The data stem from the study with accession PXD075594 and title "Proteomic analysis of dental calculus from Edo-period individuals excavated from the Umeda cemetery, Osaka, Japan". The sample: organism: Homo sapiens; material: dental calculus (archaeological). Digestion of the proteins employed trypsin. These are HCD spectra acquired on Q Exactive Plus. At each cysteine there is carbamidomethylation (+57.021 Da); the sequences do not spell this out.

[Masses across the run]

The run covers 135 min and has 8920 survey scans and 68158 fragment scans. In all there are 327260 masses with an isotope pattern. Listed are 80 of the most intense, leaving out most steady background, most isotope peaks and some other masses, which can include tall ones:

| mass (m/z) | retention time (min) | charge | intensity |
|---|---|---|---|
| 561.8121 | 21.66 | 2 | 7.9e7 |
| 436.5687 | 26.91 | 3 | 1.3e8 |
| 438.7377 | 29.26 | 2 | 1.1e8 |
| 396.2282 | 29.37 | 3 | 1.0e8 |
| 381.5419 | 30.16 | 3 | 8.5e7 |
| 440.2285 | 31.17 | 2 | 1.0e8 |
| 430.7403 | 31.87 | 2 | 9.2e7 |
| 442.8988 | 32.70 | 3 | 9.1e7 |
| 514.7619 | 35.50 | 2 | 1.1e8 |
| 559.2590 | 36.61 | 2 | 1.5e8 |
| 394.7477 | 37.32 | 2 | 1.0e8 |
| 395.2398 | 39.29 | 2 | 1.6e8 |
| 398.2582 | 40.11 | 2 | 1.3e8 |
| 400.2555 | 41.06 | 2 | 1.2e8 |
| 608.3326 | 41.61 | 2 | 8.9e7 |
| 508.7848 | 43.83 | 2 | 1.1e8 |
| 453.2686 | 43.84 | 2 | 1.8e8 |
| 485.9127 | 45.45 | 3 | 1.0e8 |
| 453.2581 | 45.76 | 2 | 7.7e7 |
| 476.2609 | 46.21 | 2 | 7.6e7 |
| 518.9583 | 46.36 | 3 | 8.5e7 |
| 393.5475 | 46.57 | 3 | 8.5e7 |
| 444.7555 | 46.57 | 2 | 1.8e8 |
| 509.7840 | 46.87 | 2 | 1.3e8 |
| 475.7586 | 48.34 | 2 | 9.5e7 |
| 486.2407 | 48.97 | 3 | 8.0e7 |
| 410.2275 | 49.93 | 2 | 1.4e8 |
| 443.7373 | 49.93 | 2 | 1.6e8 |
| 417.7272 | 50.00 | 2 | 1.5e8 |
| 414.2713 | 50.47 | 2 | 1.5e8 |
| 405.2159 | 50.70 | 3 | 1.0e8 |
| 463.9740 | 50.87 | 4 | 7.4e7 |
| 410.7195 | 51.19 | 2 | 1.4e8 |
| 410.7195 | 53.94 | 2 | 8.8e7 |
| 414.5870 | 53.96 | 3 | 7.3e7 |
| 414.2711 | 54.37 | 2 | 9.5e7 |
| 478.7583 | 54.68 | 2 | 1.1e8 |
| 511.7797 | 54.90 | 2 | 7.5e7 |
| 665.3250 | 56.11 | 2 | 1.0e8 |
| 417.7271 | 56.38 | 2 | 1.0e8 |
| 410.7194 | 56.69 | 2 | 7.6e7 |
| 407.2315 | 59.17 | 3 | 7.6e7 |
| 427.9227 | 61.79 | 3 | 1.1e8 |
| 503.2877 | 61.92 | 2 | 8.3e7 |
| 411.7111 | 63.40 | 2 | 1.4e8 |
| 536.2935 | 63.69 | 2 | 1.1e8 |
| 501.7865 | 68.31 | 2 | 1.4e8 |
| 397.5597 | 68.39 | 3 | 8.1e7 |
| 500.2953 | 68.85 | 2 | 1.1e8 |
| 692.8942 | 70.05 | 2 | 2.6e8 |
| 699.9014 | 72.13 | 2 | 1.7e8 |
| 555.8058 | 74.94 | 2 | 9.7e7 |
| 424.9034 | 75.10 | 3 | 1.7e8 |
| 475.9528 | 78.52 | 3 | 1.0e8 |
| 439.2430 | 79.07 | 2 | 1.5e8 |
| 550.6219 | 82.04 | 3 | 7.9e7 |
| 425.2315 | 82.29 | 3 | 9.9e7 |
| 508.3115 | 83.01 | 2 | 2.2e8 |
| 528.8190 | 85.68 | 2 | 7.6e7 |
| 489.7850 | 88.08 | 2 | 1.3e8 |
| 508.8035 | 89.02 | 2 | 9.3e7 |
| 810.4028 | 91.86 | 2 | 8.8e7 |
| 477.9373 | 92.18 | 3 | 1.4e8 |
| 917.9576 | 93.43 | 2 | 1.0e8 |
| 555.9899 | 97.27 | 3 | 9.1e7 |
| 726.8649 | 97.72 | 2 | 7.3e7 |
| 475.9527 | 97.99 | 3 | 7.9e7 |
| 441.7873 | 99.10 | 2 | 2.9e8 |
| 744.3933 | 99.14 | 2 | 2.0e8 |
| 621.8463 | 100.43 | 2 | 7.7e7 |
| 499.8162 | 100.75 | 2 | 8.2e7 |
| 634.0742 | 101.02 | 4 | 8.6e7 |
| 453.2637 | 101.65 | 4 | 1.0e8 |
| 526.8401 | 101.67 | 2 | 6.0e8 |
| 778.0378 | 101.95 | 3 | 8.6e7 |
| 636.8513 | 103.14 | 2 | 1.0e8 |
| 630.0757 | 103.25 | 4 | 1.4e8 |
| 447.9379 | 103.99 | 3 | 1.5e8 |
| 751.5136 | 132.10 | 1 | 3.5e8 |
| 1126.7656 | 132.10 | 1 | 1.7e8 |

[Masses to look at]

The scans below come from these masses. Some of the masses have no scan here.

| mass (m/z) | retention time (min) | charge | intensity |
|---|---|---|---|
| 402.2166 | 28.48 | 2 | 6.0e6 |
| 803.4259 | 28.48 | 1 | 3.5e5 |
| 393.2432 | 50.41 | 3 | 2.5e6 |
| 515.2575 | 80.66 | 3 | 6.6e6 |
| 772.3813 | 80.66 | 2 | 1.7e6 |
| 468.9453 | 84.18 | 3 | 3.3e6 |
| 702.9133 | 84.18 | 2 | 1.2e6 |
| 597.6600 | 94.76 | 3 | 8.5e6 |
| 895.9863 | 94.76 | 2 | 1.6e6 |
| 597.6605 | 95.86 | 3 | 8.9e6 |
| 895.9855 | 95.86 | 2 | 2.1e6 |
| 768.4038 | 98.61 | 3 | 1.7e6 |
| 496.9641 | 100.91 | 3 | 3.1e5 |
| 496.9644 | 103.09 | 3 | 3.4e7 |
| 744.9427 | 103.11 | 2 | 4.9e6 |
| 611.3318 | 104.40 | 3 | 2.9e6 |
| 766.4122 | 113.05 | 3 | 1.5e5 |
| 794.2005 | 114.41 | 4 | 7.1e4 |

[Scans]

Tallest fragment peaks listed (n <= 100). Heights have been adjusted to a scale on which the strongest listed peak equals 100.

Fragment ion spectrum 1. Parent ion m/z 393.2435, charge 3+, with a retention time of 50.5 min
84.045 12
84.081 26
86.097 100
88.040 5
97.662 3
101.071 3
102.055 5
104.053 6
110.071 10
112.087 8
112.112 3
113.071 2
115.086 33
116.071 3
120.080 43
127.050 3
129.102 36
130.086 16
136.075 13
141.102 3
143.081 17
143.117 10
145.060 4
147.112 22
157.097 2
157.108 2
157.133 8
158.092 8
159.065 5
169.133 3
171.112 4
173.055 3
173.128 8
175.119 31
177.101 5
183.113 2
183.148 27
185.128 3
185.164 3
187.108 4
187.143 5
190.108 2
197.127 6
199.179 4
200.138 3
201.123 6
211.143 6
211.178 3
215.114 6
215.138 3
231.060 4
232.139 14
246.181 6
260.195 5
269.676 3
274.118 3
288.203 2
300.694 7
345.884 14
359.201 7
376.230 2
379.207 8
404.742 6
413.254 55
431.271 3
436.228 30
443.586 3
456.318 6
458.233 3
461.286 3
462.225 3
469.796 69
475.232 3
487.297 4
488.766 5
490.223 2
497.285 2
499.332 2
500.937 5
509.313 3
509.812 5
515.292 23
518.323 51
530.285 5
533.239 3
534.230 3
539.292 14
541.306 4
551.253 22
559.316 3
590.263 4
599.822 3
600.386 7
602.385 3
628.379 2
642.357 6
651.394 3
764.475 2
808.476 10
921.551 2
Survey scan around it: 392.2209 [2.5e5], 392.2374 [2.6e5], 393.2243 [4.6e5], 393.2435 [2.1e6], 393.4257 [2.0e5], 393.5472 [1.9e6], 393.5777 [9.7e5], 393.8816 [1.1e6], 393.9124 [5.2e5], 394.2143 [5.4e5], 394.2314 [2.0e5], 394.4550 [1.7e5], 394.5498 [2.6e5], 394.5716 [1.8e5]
Marked peaks: 86.10: immonium L/I, 469.80: y9^2, 413.25: y8^2, 518.32: y10^2, 115.09: a2, 175.12: y1, 143.08: b2, 345.88: y10^3, 808.48: y8-NH3, 112.09: immonium R-NH3, 158.09: y1-NH3, 404.74: y8-NH3^2, 509.81: y10-NH3^2, 461.29: y9-NH3^2, 376.23: y7-NH3^2, 157.11: y1-H2O, 288.20: y2
First choice: AAPLGGPRAVLR - 85%

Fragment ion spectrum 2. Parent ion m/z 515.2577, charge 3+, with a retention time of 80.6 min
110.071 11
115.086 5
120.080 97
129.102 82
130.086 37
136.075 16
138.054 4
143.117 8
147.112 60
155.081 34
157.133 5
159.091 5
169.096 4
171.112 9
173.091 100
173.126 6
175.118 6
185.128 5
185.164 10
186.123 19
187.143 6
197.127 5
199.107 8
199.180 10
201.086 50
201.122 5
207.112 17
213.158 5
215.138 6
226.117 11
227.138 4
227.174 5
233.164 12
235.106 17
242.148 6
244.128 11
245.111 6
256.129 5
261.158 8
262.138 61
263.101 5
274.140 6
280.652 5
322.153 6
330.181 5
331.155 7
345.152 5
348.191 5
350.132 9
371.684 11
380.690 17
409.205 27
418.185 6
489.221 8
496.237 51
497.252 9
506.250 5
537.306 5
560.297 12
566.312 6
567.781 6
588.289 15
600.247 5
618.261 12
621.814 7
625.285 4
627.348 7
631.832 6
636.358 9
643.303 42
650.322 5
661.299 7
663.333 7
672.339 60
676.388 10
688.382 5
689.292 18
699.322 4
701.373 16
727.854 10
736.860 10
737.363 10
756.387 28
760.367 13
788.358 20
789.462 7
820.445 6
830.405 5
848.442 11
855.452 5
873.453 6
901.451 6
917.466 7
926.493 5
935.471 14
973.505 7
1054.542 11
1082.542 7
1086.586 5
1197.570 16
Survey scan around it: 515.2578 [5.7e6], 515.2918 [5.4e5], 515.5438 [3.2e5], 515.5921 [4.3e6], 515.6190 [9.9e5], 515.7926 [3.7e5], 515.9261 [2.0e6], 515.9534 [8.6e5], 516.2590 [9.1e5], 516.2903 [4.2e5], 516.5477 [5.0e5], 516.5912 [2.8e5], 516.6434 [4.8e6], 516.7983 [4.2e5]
Marked peaks: 173.09: a2, 120.08: immonium F, 129.10: y1-H2O, 262.14: y2, 147.11: y1, 672.34: y11^2, 496.24: y4, 201.09: b2, 643.30: y5, 130.09: y1-NH3, 756.39: y6, 409.21: y3, 788.36: b7, 689.29: b6, 235.11: int(FS), 207.11: int(FS-CO), 760.37: a7, 618.26: b5, 233.16: int(LF-CO), 244.13: y2-H2O, 737.36: y12^2 iso1, 736.86: y12^2, 185.16: int(VL-CO), 727.85: y12-H2O^2, 171.11: int(AV), 350.13: int(SFD), 489.22: int(TCRA), 143.12: int(AV-CO), 261.16: int(LF), 621.81: y10^2, 661.30: a6, 663.33: y11-H2O^2, 322.15: y5^2, 901.45: b8, 418.19: int(TCR), 274.14: a3, 245.11: y2-NH3, 873.45: a8, 330.18: int(LFS-H2O), 855.45: y7, 926.49: y8, 345.15: b6^2, 263.10: int(FD), 600.25: b5-H2O, 213.16: int(VL), 348.19: int(LFS), 699.32: b12^2
First choice: AETCRAVLFSFDK - 99%

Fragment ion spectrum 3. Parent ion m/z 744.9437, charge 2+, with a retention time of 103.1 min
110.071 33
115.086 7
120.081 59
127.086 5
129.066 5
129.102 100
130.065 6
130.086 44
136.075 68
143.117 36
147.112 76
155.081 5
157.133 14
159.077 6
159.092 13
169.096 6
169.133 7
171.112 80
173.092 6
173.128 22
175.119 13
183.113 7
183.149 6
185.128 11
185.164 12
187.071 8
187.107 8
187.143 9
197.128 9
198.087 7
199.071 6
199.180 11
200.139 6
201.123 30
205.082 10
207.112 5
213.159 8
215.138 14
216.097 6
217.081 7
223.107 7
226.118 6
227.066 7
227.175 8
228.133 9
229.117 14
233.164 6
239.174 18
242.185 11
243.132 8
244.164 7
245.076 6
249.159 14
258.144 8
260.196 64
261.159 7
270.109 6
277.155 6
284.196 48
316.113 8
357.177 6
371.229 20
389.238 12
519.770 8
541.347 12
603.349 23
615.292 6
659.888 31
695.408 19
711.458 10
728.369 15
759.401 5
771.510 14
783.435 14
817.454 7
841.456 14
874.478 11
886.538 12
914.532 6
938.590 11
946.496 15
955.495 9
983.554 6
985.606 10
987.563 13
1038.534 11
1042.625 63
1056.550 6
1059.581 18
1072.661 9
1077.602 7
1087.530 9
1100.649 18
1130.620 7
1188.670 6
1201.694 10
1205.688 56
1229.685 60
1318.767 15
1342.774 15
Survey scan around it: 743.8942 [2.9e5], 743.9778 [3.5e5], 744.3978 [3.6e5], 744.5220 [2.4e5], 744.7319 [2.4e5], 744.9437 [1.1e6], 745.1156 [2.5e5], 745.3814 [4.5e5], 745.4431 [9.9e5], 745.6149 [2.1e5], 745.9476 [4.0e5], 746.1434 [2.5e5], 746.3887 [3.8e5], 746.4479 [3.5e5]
Marked peaks: 129.10: y1-H2O, 171.11: b2, 147.11: y1, 136.08: immonium Y, 260.20: y2, 1042.63: y9, 1229.69: b11, 1205.69: y10, 284.20: b3, 130.09: y1-NH3, 143.12: a2, 659.89: y11^2, 603.35: b6, 371.23: y3-H2O, 695.41: y12^2, 1100.65: b10, 1318.77: y11, 1342.77: b12, 771.51: y6, 249.16: int(LY-CO), 215.14: int(IE-CO), 157.13: int(AL-CO), 987.56: b9, 389.24: y3, 886.54: y7, 242.19: y2-H2O, 874.48: b8, 185.13: int(AL), 199.18: int(LI-CO), 985.61: y8, 1201.69: a11, 243.13: int(IE), 227.18: int(LI), 277.16: int(LY), 1188.67: y10-NH3
First choice: VALYGVDRLIELK - 99%

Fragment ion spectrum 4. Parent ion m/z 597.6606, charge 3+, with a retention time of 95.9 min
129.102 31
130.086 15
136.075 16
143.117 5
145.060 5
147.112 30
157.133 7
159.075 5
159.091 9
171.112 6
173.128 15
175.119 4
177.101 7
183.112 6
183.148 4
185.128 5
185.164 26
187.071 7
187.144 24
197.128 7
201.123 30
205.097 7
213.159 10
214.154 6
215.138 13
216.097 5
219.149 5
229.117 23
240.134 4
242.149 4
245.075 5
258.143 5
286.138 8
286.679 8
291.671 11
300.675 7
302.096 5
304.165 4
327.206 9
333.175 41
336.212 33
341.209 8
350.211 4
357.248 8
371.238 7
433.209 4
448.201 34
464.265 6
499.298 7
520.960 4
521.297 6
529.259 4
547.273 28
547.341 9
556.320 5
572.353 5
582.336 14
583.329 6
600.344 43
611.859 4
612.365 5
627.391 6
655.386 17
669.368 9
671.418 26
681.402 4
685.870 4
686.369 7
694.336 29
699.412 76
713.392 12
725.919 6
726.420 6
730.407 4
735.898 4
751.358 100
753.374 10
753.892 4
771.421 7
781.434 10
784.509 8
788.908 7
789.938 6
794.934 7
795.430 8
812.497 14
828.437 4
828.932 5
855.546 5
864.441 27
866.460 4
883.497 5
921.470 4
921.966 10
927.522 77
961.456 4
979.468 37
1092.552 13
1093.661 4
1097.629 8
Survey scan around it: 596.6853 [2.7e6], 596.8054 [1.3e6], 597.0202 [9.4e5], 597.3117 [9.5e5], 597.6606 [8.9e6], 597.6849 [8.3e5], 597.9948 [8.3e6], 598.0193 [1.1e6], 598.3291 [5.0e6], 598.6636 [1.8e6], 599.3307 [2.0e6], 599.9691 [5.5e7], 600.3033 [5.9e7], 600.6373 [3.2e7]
Marked peaks: 751.36: y7, 927.52: b8, 699.41: b6, 600.34: b5, 333.18: y3, 979.47: y9, 448.20: y4, 129.10: y1-H2O, 201.12: int(TV), 147.11: y1, 694.34: y6, 547.27: y5, 864.44: y8, 185.16: int(VI-CO), 671.42: a6, 187.14: a2, 229.12: int(ID), 173.13: int(TV-CO), 130.09: y1-NH3, 812.50: b7, 582.34: b5-H2O, 215.14: b2, 1092.55: y10, 291.67: b5-H2O^2, 213.16: int(VI), 286.14: int(DLG), 1097.63: b10, 177.10: int(GF-CO), 197.13: b2-H2O, 205.10: int(GF), 300.68: b5^2, 187.07: int(GE), 499.30: b4, 371.24: b3, 464.27: b8^2, 171.11: int(LG), 183.11: int(TV-H2O), 159.08: int(GE-CO), 143.12: int(LG-CO), 258.14: y2-H2O, 302.10: int(DGE), 529.26: y5-H2O, 433.21: int(DLGF), 350.21: b6^2, 961.46: y9-H2O, 304.17: int(GFV), 681.40: b6-H2O
First choice: TIRQTVIDLGFVDGEK - 99%

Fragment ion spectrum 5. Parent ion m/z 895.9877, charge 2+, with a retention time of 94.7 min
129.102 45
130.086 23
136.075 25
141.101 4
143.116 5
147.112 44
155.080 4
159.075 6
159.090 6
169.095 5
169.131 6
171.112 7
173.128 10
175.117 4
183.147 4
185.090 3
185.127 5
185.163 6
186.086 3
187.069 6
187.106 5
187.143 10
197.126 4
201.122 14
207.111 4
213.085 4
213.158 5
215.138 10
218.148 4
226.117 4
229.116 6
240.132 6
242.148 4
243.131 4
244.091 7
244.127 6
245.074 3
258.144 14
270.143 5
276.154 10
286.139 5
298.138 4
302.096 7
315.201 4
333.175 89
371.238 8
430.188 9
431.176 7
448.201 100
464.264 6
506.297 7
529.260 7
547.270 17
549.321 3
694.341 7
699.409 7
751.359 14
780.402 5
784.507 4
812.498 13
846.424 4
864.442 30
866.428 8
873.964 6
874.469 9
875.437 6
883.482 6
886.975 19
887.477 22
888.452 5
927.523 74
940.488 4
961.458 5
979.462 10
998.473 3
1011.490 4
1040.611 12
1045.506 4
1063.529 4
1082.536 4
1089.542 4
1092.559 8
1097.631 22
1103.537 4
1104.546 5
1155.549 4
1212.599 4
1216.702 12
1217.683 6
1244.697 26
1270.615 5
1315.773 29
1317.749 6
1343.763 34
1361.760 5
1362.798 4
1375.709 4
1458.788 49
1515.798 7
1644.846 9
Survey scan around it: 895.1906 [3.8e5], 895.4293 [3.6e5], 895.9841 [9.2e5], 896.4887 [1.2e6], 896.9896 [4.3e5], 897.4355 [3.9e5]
The same neutral mass as scan 4, in a different charge state. Recurring here: that scan's y3, y4, y5, y6, y7, y8, y9 and y10.
Marked peaks: 448.20: y4, 333.18: y3, 927.52: b8, 1458.79: b13, 129.10: y1-H2O, 147.11: y1, 1343.76: b12, 864.44: y8, 1315.77: a12, 1244.70: b11, 130.09: y1-NH3, 887.48: p-NH3^2, 1097.63: b10, 886.98: p-H2O^2, 547.27: y5, 201.12: int(TV), 258.14: y2-H2O, 751.36: y7, 812.50: b7, 1216.70: a11, 1040.61: b9, 187.14: a2, 276.15: y2, 173.13: int(TV-CO), 979.46: y9, 215.14: b2, 430.19: y4-H2O, 1644.85: b15, 1092.56: y10, 371.24: b3, 171.11: int(LG), 431.18: y4-NH3, 699.41: b6, 694.34: y6, 1515.80: b14, 302.10: int(DGE), 529.26: y5-H2O, 185.16: int(VI-CO), 159.08: int(GE-CO), 187.07: int(GE), 464.26: b8^2, 229.12: int(ID), 213.16: int(VI), 780.40: y14-NH3^2, 143.12: int(LG-CO), 961.46: y9-H2O, 286.14: int(DLG), 197.13: b2-H2O, 846.42: y8-H2O, 549.32: b10^2
First choice: TIRQTVIDLGFVDGEK - 99%

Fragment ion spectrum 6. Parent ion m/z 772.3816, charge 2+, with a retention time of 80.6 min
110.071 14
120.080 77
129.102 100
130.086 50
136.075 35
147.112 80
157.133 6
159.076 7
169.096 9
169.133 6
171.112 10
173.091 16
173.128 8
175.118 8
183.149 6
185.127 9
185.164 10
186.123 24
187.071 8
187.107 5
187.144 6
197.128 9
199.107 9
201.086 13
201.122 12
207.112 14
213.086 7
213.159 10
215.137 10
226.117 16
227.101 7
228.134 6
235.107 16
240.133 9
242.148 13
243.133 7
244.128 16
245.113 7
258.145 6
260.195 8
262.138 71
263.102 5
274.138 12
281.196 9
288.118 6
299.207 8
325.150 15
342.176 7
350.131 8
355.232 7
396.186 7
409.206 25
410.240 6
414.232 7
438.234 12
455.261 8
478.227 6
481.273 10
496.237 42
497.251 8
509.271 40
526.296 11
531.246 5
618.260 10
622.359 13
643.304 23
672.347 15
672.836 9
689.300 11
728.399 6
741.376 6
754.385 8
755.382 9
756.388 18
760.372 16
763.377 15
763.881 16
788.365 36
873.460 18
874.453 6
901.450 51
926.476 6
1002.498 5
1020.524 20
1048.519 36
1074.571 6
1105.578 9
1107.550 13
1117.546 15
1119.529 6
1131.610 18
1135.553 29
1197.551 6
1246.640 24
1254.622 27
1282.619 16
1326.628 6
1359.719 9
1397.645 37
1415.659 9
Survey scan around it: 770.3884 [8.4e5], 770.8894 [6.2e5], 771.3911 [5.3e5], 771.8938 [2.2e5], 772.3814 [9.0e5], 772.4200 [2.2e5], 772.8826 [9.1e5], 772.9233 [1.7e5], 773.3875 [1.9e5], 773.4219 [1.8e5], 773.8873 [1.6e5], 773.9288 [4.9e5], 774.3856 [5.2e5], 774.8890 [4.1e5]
The same neutral mass as scan 2, at another charge and at about the same time. The peaks in common include scan 2's b7, b8, y1, y2, y3, y4, y5 and y6.
Marked peaks: 129.10: y1-H2O, 147.11: y1, 120.08: immonium F, 262.14: y2, 901.45: b8, 130.09: y1-NH3, 496.24: y4, 1397.65: b12, 788.37: b7, 1048.52: b9, 1135.55: b10, 1254.62: a11, 409.21: y3, 643.30: y5, 1020.52: a9, 756.39: y6, 873.46: a8, 760.37: a7, 173.09: a2, 235.11: int(FS), 244.13: y2-H2O, 1282.62: b11, 763.88: p-H2O^2 iso1, 1117.55: b10-H2O, 763.38: p-H2O^2, 207.11: int(FS-CO), 1107.55: a10, 201.09: b2, 274.14: a3, 689.30: b6, 213.16: int(VL), 171.11: int(AV), 185.16: int(VL-CO), 618.26: b5, 350.13: int(SFD), 245.11: y2-NH3, 478.23: y4-H2O, 263.10: int(FD)
First choice: AETCRAVLFSFDK - 99%

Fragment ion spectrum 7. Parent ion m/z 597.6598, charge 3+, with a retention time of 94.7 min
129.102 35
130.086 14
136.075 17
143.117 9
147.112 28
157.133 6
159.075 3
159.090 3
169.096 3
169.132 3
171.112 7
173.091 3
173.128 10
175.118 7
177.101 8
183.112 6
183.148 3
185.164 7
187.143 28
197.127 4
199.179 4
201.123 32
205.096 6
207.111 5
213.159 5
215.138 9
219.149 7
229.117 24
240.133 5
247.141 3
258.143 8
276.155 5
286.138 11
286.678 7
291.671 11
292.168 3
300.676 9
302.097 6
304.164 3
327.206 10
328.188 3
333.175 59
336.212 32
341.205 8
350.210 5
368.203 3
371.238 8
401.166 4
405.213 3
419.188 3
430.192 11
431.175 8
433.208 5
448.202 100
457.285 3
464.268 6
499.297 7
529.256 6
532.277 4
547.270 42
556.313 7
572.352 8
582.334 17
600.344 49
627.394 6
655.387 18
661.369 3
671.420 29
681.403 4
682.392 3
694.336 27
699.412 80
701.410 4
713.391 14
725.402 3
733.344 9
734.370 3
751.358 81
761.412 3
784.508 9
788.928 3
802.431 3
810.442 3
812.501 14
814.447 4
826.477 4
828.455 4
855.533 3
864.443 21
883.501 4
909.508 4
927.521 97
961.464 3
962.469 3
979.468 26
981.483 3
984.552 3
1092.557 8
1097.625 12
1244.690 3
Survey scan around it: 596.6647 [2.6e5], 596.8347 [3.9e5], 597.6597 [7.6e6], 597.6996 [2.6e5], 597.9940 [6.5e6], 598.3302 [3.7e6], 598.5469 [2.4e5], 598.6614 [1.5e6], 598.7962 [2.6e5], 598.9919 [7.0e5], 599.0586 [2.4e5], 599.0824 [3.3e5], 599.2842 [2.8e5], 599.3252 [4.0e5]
Same precursor as scan 4. Recurring here: that scan's y3, y4, y5, y6, y7, y8, y9 and y10.
Marked peaks: 448.20: y4, 927.52: b8, 751.36: y7, 699.41: b6, 333.18: y3, 600.34: b5, 547.27: y5, 129.10: y1-H2O, 201.12: int(TV), 671.42: a6, 187.14: a2, 147.11: y1, 694.34: y6, 979.47: y9, 229.12: int(ID), 864.44: y8, 582.33: b5-H2O, 130.09: y1-NH3, 812.50: b7, 1097.63: b10, 430.19: y4-H2O, 291.67: b5-H2O^2, 286.14: int(DLG), 173.13: int(TV-CO), 300.68: b5^2, 143.12: int(LG-CO), 733.34: y7-H2O, 215.14: b2, 177.10: int(GF-CO), 1092.56: y10, 341.21: b6-H2O^2, 258.14: y2-H2O, 572.35: a5, 371.24: b3, 431.18: y4-NH3, 185.16: int(VI-CO), 219.15: int(FV-CO), 499.30: b4, 171.11: int(LG), 205.10: int(GF), 302.10: int(DGE), 183.11: int(TV-H2O), 529.26: y5-H2O, 464.27: b8^2, 276.16: y2, 213.16: int(VI), 433.21: int(DLGF), 350.21: b6^2, 681.40: b6-H2O, 197.13: b2-H2O, 401.17: int(VDGE), 909.51: b8-H2O, 304.16: int(GFV), 419.19: int(GFVD), 682.39: b6-NH3, 328.19: int(VID), 1244.69: b11, 247.14: int(FV), 961.46: y9-H2O
First choice: TIRQTVIDLGFVDGEK - 99%

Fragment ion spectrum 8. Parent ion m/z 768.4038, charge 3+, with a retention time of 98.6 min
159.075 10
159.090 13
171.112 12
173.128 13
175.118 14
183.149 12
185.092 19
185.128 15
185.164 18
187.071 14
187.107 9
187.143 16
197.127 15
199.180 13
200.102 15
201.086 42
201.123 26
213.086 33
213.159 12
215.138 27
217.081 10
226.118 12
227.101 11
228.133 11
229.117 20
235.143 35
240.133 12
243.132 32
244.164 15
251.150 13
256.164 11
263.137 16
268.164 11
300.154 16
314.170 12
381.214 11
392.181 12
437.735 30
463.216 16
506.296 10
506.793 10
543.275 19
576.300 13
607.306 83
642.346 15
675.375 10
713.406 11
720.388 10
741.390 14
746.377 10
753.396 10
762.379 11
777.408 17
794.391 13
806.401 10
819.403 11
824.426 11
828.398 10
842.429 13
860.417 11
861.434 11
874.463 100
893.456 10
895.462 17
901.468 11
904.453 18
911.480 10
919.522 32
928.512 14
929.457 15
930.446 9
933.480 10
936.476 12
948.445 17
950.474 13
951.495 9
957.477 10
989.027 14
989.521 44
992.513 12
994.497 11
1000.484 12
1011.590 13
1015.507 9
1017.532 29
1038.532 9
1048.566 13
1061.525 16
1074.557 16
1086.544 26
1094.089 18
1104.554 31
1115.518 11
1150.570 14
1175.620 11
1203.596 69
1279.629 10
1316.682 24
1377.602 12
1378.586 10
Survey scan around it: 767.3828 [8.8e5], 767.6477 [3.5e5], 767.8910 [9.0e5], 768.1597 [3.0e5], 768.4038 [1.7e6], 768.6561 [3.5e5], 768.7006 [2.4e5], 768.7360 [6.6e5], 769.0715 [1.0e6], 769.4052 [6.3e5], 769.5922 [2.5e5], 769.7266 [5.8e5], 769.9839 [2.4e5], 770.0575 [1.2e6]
Marked peaks: 874.46: y8, 607.31: y5, 989.52: b9, 235.14: a2, 437.74: y8^2, 1086.54: y10, 543.28: b10-H2O^2, 777.41: y7, 463.22: b4, 263.14: b2, 576.30: b5, 392.18: b3, 314.17: int(EAI), 268.16: int(PGI), 381.21: y3, 675.38: b6, 911.48: y17-H2O^2, 720.39: y6
First choice: VYEAIVKGENIPDPGIPESFK via the M+1 peak - 70%; else VYEAIVKGEN[+0.9840]IPDPGIPESFK - 25%
Either deamidation, or the instrument picked a heavier isotope.

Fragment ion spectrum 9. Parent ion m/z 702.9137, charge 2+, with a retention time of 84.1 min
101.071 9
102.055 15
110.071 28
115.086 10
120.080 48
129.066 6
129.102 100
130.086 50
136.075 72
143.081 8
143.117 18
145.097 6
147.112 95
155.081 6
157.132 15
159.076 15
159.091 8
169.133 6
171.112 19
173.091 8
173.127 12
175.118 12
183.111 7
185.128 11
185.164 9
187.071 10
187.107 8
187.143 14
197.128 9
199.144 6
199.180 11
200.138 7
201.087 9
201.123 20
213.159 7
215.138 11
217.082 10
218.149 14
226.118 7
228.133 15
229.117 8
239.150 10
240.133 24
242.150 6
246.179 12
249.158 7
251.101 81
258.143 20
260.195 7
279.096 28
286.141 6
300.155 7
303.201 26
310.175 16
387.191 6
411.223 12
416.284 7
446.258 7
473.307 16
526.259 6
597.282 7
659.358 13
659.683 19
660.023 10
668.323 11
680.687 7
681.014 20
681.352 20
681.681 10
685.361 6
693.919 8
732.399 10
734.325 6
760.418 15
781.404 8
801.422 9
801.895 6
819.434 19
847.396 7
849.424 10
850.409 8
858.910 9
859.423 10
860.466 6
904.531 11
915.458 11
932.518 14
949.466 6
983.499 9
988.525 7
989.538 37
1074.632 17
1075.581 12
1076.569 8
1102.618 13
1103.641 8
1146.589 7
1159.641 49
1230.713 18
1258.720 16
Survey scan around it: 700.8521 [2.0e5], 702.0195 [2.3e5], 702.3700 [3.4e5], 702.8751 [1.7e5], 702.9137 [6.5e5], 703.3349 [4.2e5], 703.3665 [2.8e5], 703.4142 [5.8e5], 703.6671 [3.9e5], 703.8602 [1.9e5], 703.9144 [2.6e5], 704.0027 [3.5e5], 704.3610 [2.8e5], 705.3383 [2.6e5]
Marked peaks: 129.10: y1-H2O, 147.11: y1, 136.08: immonium Y, 130.09: y1-NH3, 1159.64: b11, 989.54: b9, 303.20: y3, 240.13: int(SIG-H2O), 258.14: int(SIG), 819.43: b7, 1230.71: a12, 1074.63: a10, 473.31: y5, 1258.72: b12, 102.06: immonium E, 228.13: int(GLG), 932.52: b8, 1102.62: b10, 246.18: y2, 732.40: b6, 239.15: b2-NH3, 801.42: b7-H2O, 416.28: y4
First choice: VREYLASIGLGVK - 99%

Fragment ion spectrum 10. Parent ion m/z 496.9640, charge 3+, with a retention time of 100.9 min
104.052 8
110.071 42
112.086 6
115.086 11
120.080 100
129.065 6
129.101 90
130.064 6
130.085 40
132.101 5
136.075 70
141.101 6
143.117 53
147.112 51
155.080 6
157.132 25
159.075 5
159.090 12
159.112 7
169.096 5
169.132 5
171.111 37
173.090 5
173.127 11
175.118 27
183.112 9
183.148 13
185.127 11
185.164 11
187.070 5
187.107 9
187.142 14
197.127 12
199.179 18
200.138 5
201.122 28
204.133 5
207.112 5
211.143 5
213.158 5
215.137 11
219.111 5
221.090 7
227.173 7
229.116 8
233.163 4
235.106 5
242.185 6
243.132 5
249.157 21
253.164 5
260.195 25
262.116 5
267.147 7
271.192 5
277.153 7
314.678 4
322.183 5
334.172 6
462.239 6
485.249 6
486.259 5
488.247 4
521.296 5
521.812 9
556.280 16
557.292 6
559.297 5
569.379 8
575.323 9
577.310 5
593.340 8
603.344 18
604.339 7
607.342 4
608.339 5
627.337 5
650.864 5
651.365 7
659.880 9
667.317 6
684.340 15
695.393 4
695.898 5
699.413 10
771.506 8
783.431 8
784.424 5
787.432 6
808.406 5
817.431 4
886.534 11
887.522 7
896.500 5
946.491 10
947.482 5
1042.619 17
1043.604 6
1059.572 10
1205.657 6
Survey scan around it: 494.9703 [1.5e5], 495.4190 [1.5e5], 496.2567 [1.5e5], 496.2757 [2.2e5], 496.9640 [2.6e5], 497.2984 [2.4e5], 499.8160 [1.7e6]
The same neutral mass as scan 3, at another charge, but 2 min earlier. The peaks in common include that scan's b2, b6, y1, y2, y6, y7, y9 and y11^2.
Marked peaks: 129.10: y1-H2O, 136.08: immonium Y, 143.12: a2, 147.11: y1, 130.09: y1-NH3, 171.11: b2, 260.20: y2, 603.34: b6, 1042.62: y9, 886.53: y7, 521.81: y9^2, 659.88: y11^2, 771.51: y6, 651.37: y11-NH3^2, 112.09: immonium R-NH3, 242.19: y2-H2O, 334.17: int(LYG)
First choice: VALYGVDRLIELK - 99%

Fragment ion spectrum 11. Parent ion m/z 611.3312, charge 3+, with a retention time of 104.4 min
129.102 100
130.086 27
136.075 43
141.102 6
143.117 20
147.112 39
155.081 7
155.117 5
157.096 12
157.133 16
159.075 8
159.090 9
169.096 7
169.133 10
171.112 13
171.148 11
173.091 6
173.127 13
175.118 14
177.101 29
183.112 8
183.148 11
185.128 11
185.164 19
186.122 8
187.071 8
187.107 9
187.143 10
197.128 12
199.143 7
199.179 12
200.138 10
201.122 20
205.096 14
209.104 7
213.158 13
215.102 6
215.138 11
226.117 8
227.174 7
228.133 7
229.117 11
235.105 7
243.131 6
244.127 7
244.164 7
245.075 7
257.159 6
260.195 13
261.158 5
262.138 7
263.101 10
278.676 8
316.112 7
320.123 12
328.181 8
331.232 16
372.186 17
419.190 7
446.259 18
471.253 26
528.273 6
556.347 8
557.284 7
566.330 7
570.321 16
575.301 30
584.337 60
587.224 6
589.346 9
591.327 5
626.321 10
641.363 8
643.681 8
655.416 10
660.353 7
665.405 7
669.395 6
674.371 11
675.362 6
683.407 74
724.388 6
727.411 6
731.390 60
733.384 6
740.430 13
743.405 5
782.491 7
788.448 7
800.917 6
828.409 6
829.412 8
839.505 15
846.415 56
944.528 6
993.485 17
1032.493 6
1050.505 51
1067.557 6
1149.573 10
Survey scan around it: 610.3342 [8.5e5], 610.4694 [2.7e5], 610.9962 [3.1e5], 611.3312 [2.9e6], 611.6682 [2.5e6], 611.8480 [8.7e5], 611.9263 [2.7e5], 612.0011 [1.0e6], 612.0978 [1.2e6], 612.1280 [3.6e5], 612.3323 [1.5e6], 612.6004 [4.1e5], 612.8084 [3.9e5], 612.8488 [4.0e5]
Marked peaks: 129.10: y1-H2O, 683.41: b7, 584.34: b6, 731.39: y7, 846.42: y8, 1050.51: y10, 147.11: y1, 575.30: y5, 177.10: int(GF-CO), 130.09: y1-NH3, 471.25: b5, 201.12: int(VE-CO), 185.16: int(VI-CO), 446.26: y4, 993.49: y9, 372.19: b4, 157.13: int(AL-CO), 331.23: y3, 205.10: int(GF), 260.20: y2, 213.16: int(VI), 157.10: int(VG), 320.12: int(GFD), 185.13: int(AL), 171.15: int(VV-CO), 229.12: int(VE), 674.37: y6, 263.10: int(FD), 1149.57: y11, 187.11: int(DV-CO), 187.07: int(DA), 159.08: int(DA-CO), 186.12: int(GK), 235.11: int(FD-CO), 316.11: int(EDA), 419.19: int(VGFD), 245.08: int(ED), 199.14: int(VV), 244.13: int(KD), 566.33: b6-H2O, 828.41: y8-H2O, 215.10: int(DV), 1032.49: y10-H2O, 257.16: b3
First choice: AGKDVIVVGFDGVEDALK - 99%

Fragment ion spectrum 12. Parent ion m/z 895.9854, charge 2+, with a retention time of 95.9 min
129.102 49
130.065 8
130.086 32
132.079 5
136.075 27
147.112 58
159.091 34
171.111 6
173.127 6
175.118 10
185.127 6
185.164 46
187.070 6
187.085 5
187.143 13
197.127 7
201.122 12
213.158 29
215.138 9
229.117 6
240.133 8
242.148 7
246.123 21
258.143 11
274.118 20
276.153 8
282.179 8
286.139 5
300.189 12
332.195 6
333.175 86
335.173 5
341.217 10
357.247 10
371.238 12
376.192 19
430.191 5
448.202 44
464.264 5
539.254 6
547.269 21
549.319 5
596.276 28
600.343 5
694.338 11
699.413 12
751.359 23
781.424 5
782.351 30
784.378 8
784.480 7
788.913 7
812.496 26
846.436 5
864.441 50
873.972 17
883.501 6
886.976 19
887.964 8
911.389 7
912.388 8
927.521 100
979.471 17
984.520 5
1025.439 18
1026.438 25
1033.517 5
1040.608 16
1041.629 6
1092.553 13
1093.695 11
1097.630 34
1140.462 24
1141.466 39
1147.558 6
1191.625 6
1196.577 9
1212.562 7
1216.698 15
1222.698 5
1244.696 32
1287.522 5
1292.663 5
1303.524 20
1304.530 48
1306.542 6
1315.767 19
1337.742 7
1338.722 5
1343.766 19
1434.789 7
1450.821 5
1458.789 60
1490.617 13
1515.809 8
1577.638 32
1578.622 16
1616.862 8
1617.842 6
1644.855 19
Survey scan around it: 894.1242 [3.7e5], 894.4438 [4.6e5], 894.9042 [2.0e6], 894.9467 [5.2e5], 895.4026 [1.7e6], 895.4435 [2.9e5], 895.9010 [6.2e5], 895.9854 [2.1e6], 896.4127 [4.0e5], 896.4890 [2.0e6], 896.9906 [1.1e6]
The same neutral mass as scan 7, at another charge. Recurring here: that scan's y3, y4, y5, y6, y7, y8, y9 and y10.
Marked peaks: 927.52: b8, 333.18: y3, 1458.79: b13, 147.11: y1, 864.44: y8, 129.10: y1-H2O, 448.20: y4, 1097.63: b10, 1244.70: b11, 130.09: y1-NH3, 812.50: b7, 751.36: y7, 547.27: y5, 1343.77: b12, 886.98: p-H2O^2, 1644.86: b15, 1315.77: a12, 979.47: y9, 1040.61: b9, 1216.70: a11, 187.14: a2, 1092.55: y10, 371.24: b3, 699.41: b6, 201.12: int(TV), 258.14: y2-H2O, 694.34: y6, 215.14: b2, 276.15: y2, 1616.86: a15, 1515.81: b14, 788.91: y14^2, 197.13: b2-H2O, 187.07: int(GE), 1191.63: y11, 229.12: int(ID), 173.13: int(TV-CO), 171.11: int(LG), 549.32: b10^2, 846.44: y8-H2O, 464.26: b8^2, 286.14: int(DLG), 600.34: b5, 1292.66: y12, 430.19: y4-H2O
First choice: TIRQTVIDLGFVDGEK - 99%
Probable co-eluting peptide: VLSWYDNEWGYSNR, charge 2, m/z 894.90; its peaks: 175.12: y1, 213.16: b2, 300.19: b3, 376.19: y3, 539.25: y4, 596.28: y5, 782.35: y6, 1025.44: y8, 1140.46: y9, 1303.52: y10

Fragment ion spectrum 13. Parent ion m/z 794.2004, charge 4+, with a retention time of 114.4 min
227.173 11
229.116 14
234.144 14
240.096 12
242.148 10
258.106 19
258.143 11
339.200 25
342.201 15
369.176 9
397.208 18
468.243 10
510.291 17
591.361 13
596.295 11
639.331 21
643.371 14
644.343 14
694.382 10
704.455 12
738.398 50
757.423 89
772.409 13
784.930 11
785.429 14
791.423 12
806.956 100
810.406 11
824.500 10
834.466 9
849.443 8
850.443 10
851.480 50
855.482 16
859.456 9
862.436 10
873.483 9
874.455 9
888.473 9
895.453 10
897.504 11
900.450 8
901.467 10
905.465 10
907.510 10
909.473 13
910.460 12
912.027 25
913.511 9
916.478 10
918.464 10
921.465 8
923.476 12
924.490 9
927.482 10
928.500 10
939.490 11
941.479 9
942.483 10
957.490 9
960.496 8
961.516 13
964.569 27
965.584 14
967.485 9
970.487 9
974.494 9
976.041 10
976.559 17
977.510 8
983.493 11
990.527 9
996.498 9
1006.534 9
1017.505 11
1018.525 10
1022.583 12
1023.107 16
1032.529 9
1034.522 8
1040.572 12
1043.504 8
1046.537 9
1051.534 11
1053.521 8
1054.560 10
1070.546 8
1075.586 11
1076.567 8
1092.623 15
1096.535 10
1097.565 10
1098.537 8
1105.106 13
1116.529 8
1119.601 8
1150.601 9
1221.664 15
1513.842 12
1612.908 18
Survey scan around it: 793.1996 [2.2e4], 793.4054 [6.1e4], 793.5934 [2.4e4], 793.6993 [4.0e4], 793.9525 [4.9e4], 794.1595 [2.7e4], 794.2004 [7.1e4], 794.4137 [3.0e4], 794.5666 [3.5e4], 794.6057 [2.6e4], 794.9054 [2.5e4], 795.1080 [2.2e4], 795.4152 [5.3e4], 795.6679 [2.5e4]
Marked peaks: 806.96: b14^2, 757.42: b13^2, 851.48: y7, 738.40: y6, 964.57: y8, 912.03: b16^2, 339.20: int(QLP), 639.33: y5, 258.11: int(QE), 1612.91: b14, 397.21: y3, 510.29: y4, 855.48: b15^2, 342.20: int(IVE), 1221.66: y10, 1092.62: y9, 229.12: int(ID), 643.37: b11^2, 234.14: y2, 591.36: b5, 1513.84: b13, 240.10: int(QE-H2O), 1040.57: b18^2, 1075.59: y9-NH3, 227.17: b2, 976.04: b17^2, 242.15: int(QL), 468.24: int(QLPE), 834.47: y7-NH3, 913.51: b8-NH3
First choice: ILVHQLPERAQIDVPLQEQLIVELYSK via the M+2 peak - 98%

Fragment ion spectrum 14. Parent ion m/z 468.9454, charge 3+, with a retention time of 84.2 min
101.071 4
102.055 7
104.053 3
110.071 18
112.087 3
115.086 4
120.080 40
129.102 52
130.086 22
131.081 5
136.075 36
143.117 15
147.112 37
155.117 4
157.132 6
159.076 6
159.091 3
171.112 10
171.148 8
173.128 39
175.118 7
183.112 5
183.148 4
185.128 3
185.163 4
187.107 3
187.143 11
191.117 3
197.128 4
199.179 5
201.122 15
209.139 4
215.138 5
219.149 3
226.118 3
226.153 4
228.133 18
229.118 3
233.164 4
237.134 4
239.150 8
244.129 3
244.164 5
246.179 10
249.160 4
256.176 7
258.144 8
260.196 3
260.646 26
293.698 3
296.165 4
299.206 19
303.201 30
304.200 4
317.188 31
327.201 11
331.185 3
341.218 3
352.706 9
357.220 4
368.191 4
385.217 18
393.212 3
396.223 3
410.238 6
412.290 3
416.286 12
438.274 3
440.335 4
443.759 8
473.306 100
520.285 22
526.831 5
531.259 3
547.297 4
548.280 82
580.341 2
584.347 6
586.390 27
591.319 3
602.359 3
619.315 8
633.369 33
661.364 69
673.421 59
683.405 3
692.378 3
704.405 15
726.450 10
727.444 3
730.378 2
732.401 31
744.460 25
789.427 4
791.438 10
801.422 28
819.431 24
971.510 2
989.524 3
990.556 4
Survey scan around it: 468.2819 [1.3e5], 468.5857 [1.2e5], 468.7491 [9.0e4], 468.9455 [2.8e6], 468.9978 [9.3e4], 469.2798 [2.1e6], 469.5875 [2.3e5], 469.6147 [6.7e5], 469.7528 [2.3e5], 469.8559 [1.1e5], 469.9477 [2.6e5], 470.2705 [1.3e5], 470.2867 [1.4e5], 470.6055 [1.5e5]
The same neutral mass as scan 9, at another charge and at about the same time. Shared peaks include scan 9's b6, b7, y1, y2, y3, y4 and y5.
Marked peaks: 473.31: y5, 548.28: b4, 661.36: b5, 673.42: y7, 129.10: y1-H2O, 120.08: b2-NH3^2, 173.13: int(SI-CO), 147.11: y1, 136.08: immonium Y, 633.37: a5, 732.40: b6, 303.20: y3, 801.42: b7-H2O, 586.39: y6, 744.46: y8, 819.43: b7, 130.09: y1-NH3, 520.29: a4, 228.13: int(GLG), 385.22: b3, 704.41: a6, 201.12: int(SI), 143.12: int(IG-CO), 416.29: y4, 327.20: int(GLGV), 171.11: int(IG), 791.44: a7, 726.45: y8-H2O, 246.18: y2, 239.15: b2-NH3, 258.14: int(SIG), 256.18: b2, 102.06: immonium E, 157.13: int(LA-CO), 159.08: int(AS), 131.08: int(AS-CO), 183.11: int(SI-H2O), 357.22: a3, 368.19: b3-NH3, 185.13: int(LA), 112.09: immonium R-NH3, 341.22: int(IGLG), 293.70: y6^2, 531.26: b4-NH3, 331.19: b5^2
First choice: VREYLASIGLGVK - 99%

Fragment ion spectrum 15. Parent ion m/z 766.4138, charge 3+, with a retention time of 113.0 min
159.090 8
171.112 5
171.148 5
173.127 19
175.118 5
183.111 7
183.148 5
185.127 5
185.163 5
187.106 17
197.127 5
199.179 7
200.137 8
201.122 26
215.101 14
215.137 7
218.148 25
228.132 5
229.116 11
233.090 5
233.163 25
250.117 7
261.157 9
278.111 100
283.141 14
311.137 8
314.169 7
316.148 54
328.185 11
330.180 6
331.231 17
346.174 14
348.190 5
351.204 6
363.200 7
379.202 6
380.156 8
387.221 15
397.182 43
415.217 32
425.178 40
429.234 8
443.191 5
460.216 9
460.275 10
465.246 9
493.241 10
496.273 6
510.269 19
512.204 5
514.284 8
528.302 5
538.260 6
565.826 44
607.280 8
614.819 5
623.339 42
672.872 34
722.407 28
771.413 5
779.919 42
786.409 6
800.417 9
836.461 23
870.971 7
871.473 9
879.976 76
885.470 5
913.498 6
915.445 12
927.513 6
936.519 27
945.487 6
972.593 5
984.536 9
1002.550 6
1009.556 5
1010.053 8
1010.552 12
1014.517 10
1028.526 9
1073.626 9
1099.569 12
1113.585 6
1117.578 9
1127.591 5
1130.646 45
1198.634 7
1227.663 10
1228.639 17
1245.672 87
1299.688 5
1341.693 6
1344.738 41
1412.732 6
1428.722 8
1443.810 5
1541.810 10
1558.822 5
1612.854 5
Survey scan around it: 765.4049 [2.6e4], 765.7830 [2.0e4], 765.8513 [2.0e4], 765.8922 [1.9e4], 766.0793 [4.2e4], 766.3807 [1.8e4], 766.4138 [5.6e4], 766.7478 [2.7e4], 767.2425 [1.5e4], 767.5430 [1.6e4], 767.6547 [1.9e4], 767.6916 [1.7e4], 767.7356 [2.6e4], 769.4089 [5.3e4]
Marked peaks: 278.11: b3, 1245.67: y12, 879.98: y17^2, 316.15: int(SLD), 1130.65: y11, 565.83: y11^2, 397.18: a4, 779.92: y15^2, 623.34: y12^2, 1344.74: y13, 425.18: b4, 672.87: y13^2, 415.22: int(SLDV), 722.41: y14^2, 936.52: y18^2, 201.12: y2-NH3, 233.16: int(FI-CO), 218.15: y2, 836.46: y16^2, 510.27: a5, 331.23: y3, 187.11: int(DV-CO), 1228.64: y12-NH3, 215.10: int(DV), 283.14: int(YF-CO), 1010.55: y19^2 iso1, 328.19: int(LDV), 229.12: int(LD), 1227.66: y12-H2O, 460.28: y4, 1541.81: y15-NH3, 871.47: y17-H2O^2 iso1, 1073.63: y10, 261.16: int(FI), 311.14: int(YF), 1010.05: y19^2, 429.23: int(ISLD), 607.28: b6-H2O, 200.14: y2-H2O, 250.12: a3, 314.17: int(DVV), 870.97: y17-H2O^2, 330.18: int(FIS-H2O), 538.26: b5, 927.51: y18-H2O^2, 1558.82: y15, 185.13: int(LA), 771.41: y15-NH3^2, 1443.81: y14, 348.19: int(FIS), 614.82: y12-NH3^2
First choice: GGYFISLDVVDGTASRVVELAK via the M+1 peak - 99%

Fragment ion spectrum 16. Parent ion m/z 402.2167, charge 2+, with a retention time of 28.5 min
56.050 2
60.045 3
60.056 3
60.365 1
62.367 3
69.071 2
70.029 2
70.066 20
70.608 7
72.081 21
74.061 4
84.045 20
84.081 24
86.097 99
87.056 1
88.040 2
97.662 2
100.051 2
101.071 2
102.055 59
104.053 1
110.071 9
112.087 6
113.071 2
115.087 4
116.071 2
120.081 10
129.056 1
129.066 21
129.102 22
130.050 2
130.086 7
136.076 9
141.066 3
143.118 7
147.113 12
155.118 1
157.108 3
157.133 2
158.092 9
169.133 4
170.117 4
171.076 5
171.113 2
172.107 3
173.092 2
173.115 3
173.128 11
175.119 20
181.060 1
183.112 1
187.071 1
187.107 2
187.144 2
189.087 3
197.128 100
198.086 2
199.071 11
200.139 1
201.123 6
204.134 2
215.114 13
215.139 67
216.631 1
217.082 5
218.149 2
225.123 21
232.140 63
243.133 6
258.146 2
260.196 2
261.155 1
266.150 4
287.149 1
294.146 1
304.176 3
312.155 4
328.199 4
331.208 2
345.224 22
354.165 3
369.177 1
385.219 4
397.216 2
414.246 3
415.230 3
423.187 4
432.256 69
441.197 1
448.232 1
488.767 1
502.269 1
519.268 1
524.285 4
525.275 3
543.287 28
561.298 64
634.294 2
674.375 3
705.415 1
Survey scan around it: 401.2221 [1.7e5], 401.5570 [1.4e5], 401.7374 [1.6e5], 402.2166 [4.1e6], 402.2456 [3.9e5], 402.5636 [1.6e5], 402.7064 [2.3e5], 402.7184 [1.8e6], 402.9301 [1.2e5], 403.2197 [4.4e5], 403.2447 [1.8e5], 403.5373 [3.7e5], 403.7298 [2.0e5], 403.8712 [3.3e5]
Marked peaks: 86.10: immonium L/I, 432.26: y4, 215.14: a2, 561.30: y5, 232.14: y2, 102.06: a1, 543.29: y5-H2O, 345.22: y3, 225.12: b2-H2O, 175.12: y1, 84.05: immonium E-H2O, 215.11: y2-NH3, 199.07: int(ES-H2O), 173.13: int(SL-CO), 158.09: y1-NH3, 143.12: int(LG-CO), 243.13: b2, 201.12: int(SL), 112.09: immonium R-NH3, 217.08: int(ES), 328.20: y3-NH3, 157.11: y1-H2O, 354.17: b3-H2O, 60.05: immonium S, 415.23: y4-NH3, 414.25: y4-H2O, 189.09: int(ES-CO), 171.11: int(LG), 258.15: int(SLG), 216.63: y4^2, 441.20: b4-H2O, 183.11: int(SL-H2O)
First choice: EIESLGR - 95%

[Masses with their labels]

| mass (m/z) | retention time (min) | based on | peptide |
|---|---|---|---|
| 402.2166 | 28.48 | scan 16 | EIESLGR |
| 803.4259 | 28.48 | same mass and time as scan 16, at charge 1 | EIESLGR |
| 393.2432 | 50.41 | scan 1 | AAPLGGPRAVLR |
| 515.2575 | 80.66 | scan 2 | AETCRAVLFSFDK |
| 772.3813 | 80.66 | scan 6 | AETCRAVLFSFDK |
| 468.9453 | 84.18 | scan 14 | VREYLASIGLGVK |
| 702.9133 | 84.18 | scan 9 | VREYLASIGLGVK |
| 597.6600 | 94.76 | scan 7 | TIRQTVIDLGFVDGEK |
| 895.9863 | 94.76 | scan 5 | TIRQTVIDLGFVDGEK |
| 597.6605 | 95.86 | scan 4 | TIRQTVIDLGFVDGEK |
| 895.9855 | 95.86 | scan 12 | TIRQTVIDLGFVDGEK |
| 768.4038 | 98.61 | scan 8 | VYEAIVKGENIPDPGIPESFK via the M+1 peak (uncertain) |
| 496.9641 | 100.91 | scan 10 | VALYGVDRLIELK |
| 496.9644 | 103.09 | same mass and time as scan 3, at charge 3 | VALYGVDRLIELK |
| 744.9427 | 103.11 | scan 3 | VALYGVDRLIELK |
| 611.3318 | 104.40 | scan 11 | AGKDVIVVGFDGVEDALK |
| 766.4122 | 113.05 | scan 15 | GGYFISLDVVDGTASRVVELAK via the M+1 peak |
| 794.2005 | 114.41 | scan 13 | ILVHQLPERAQIDVPLQEQLIVELYSK via the M+2 peak |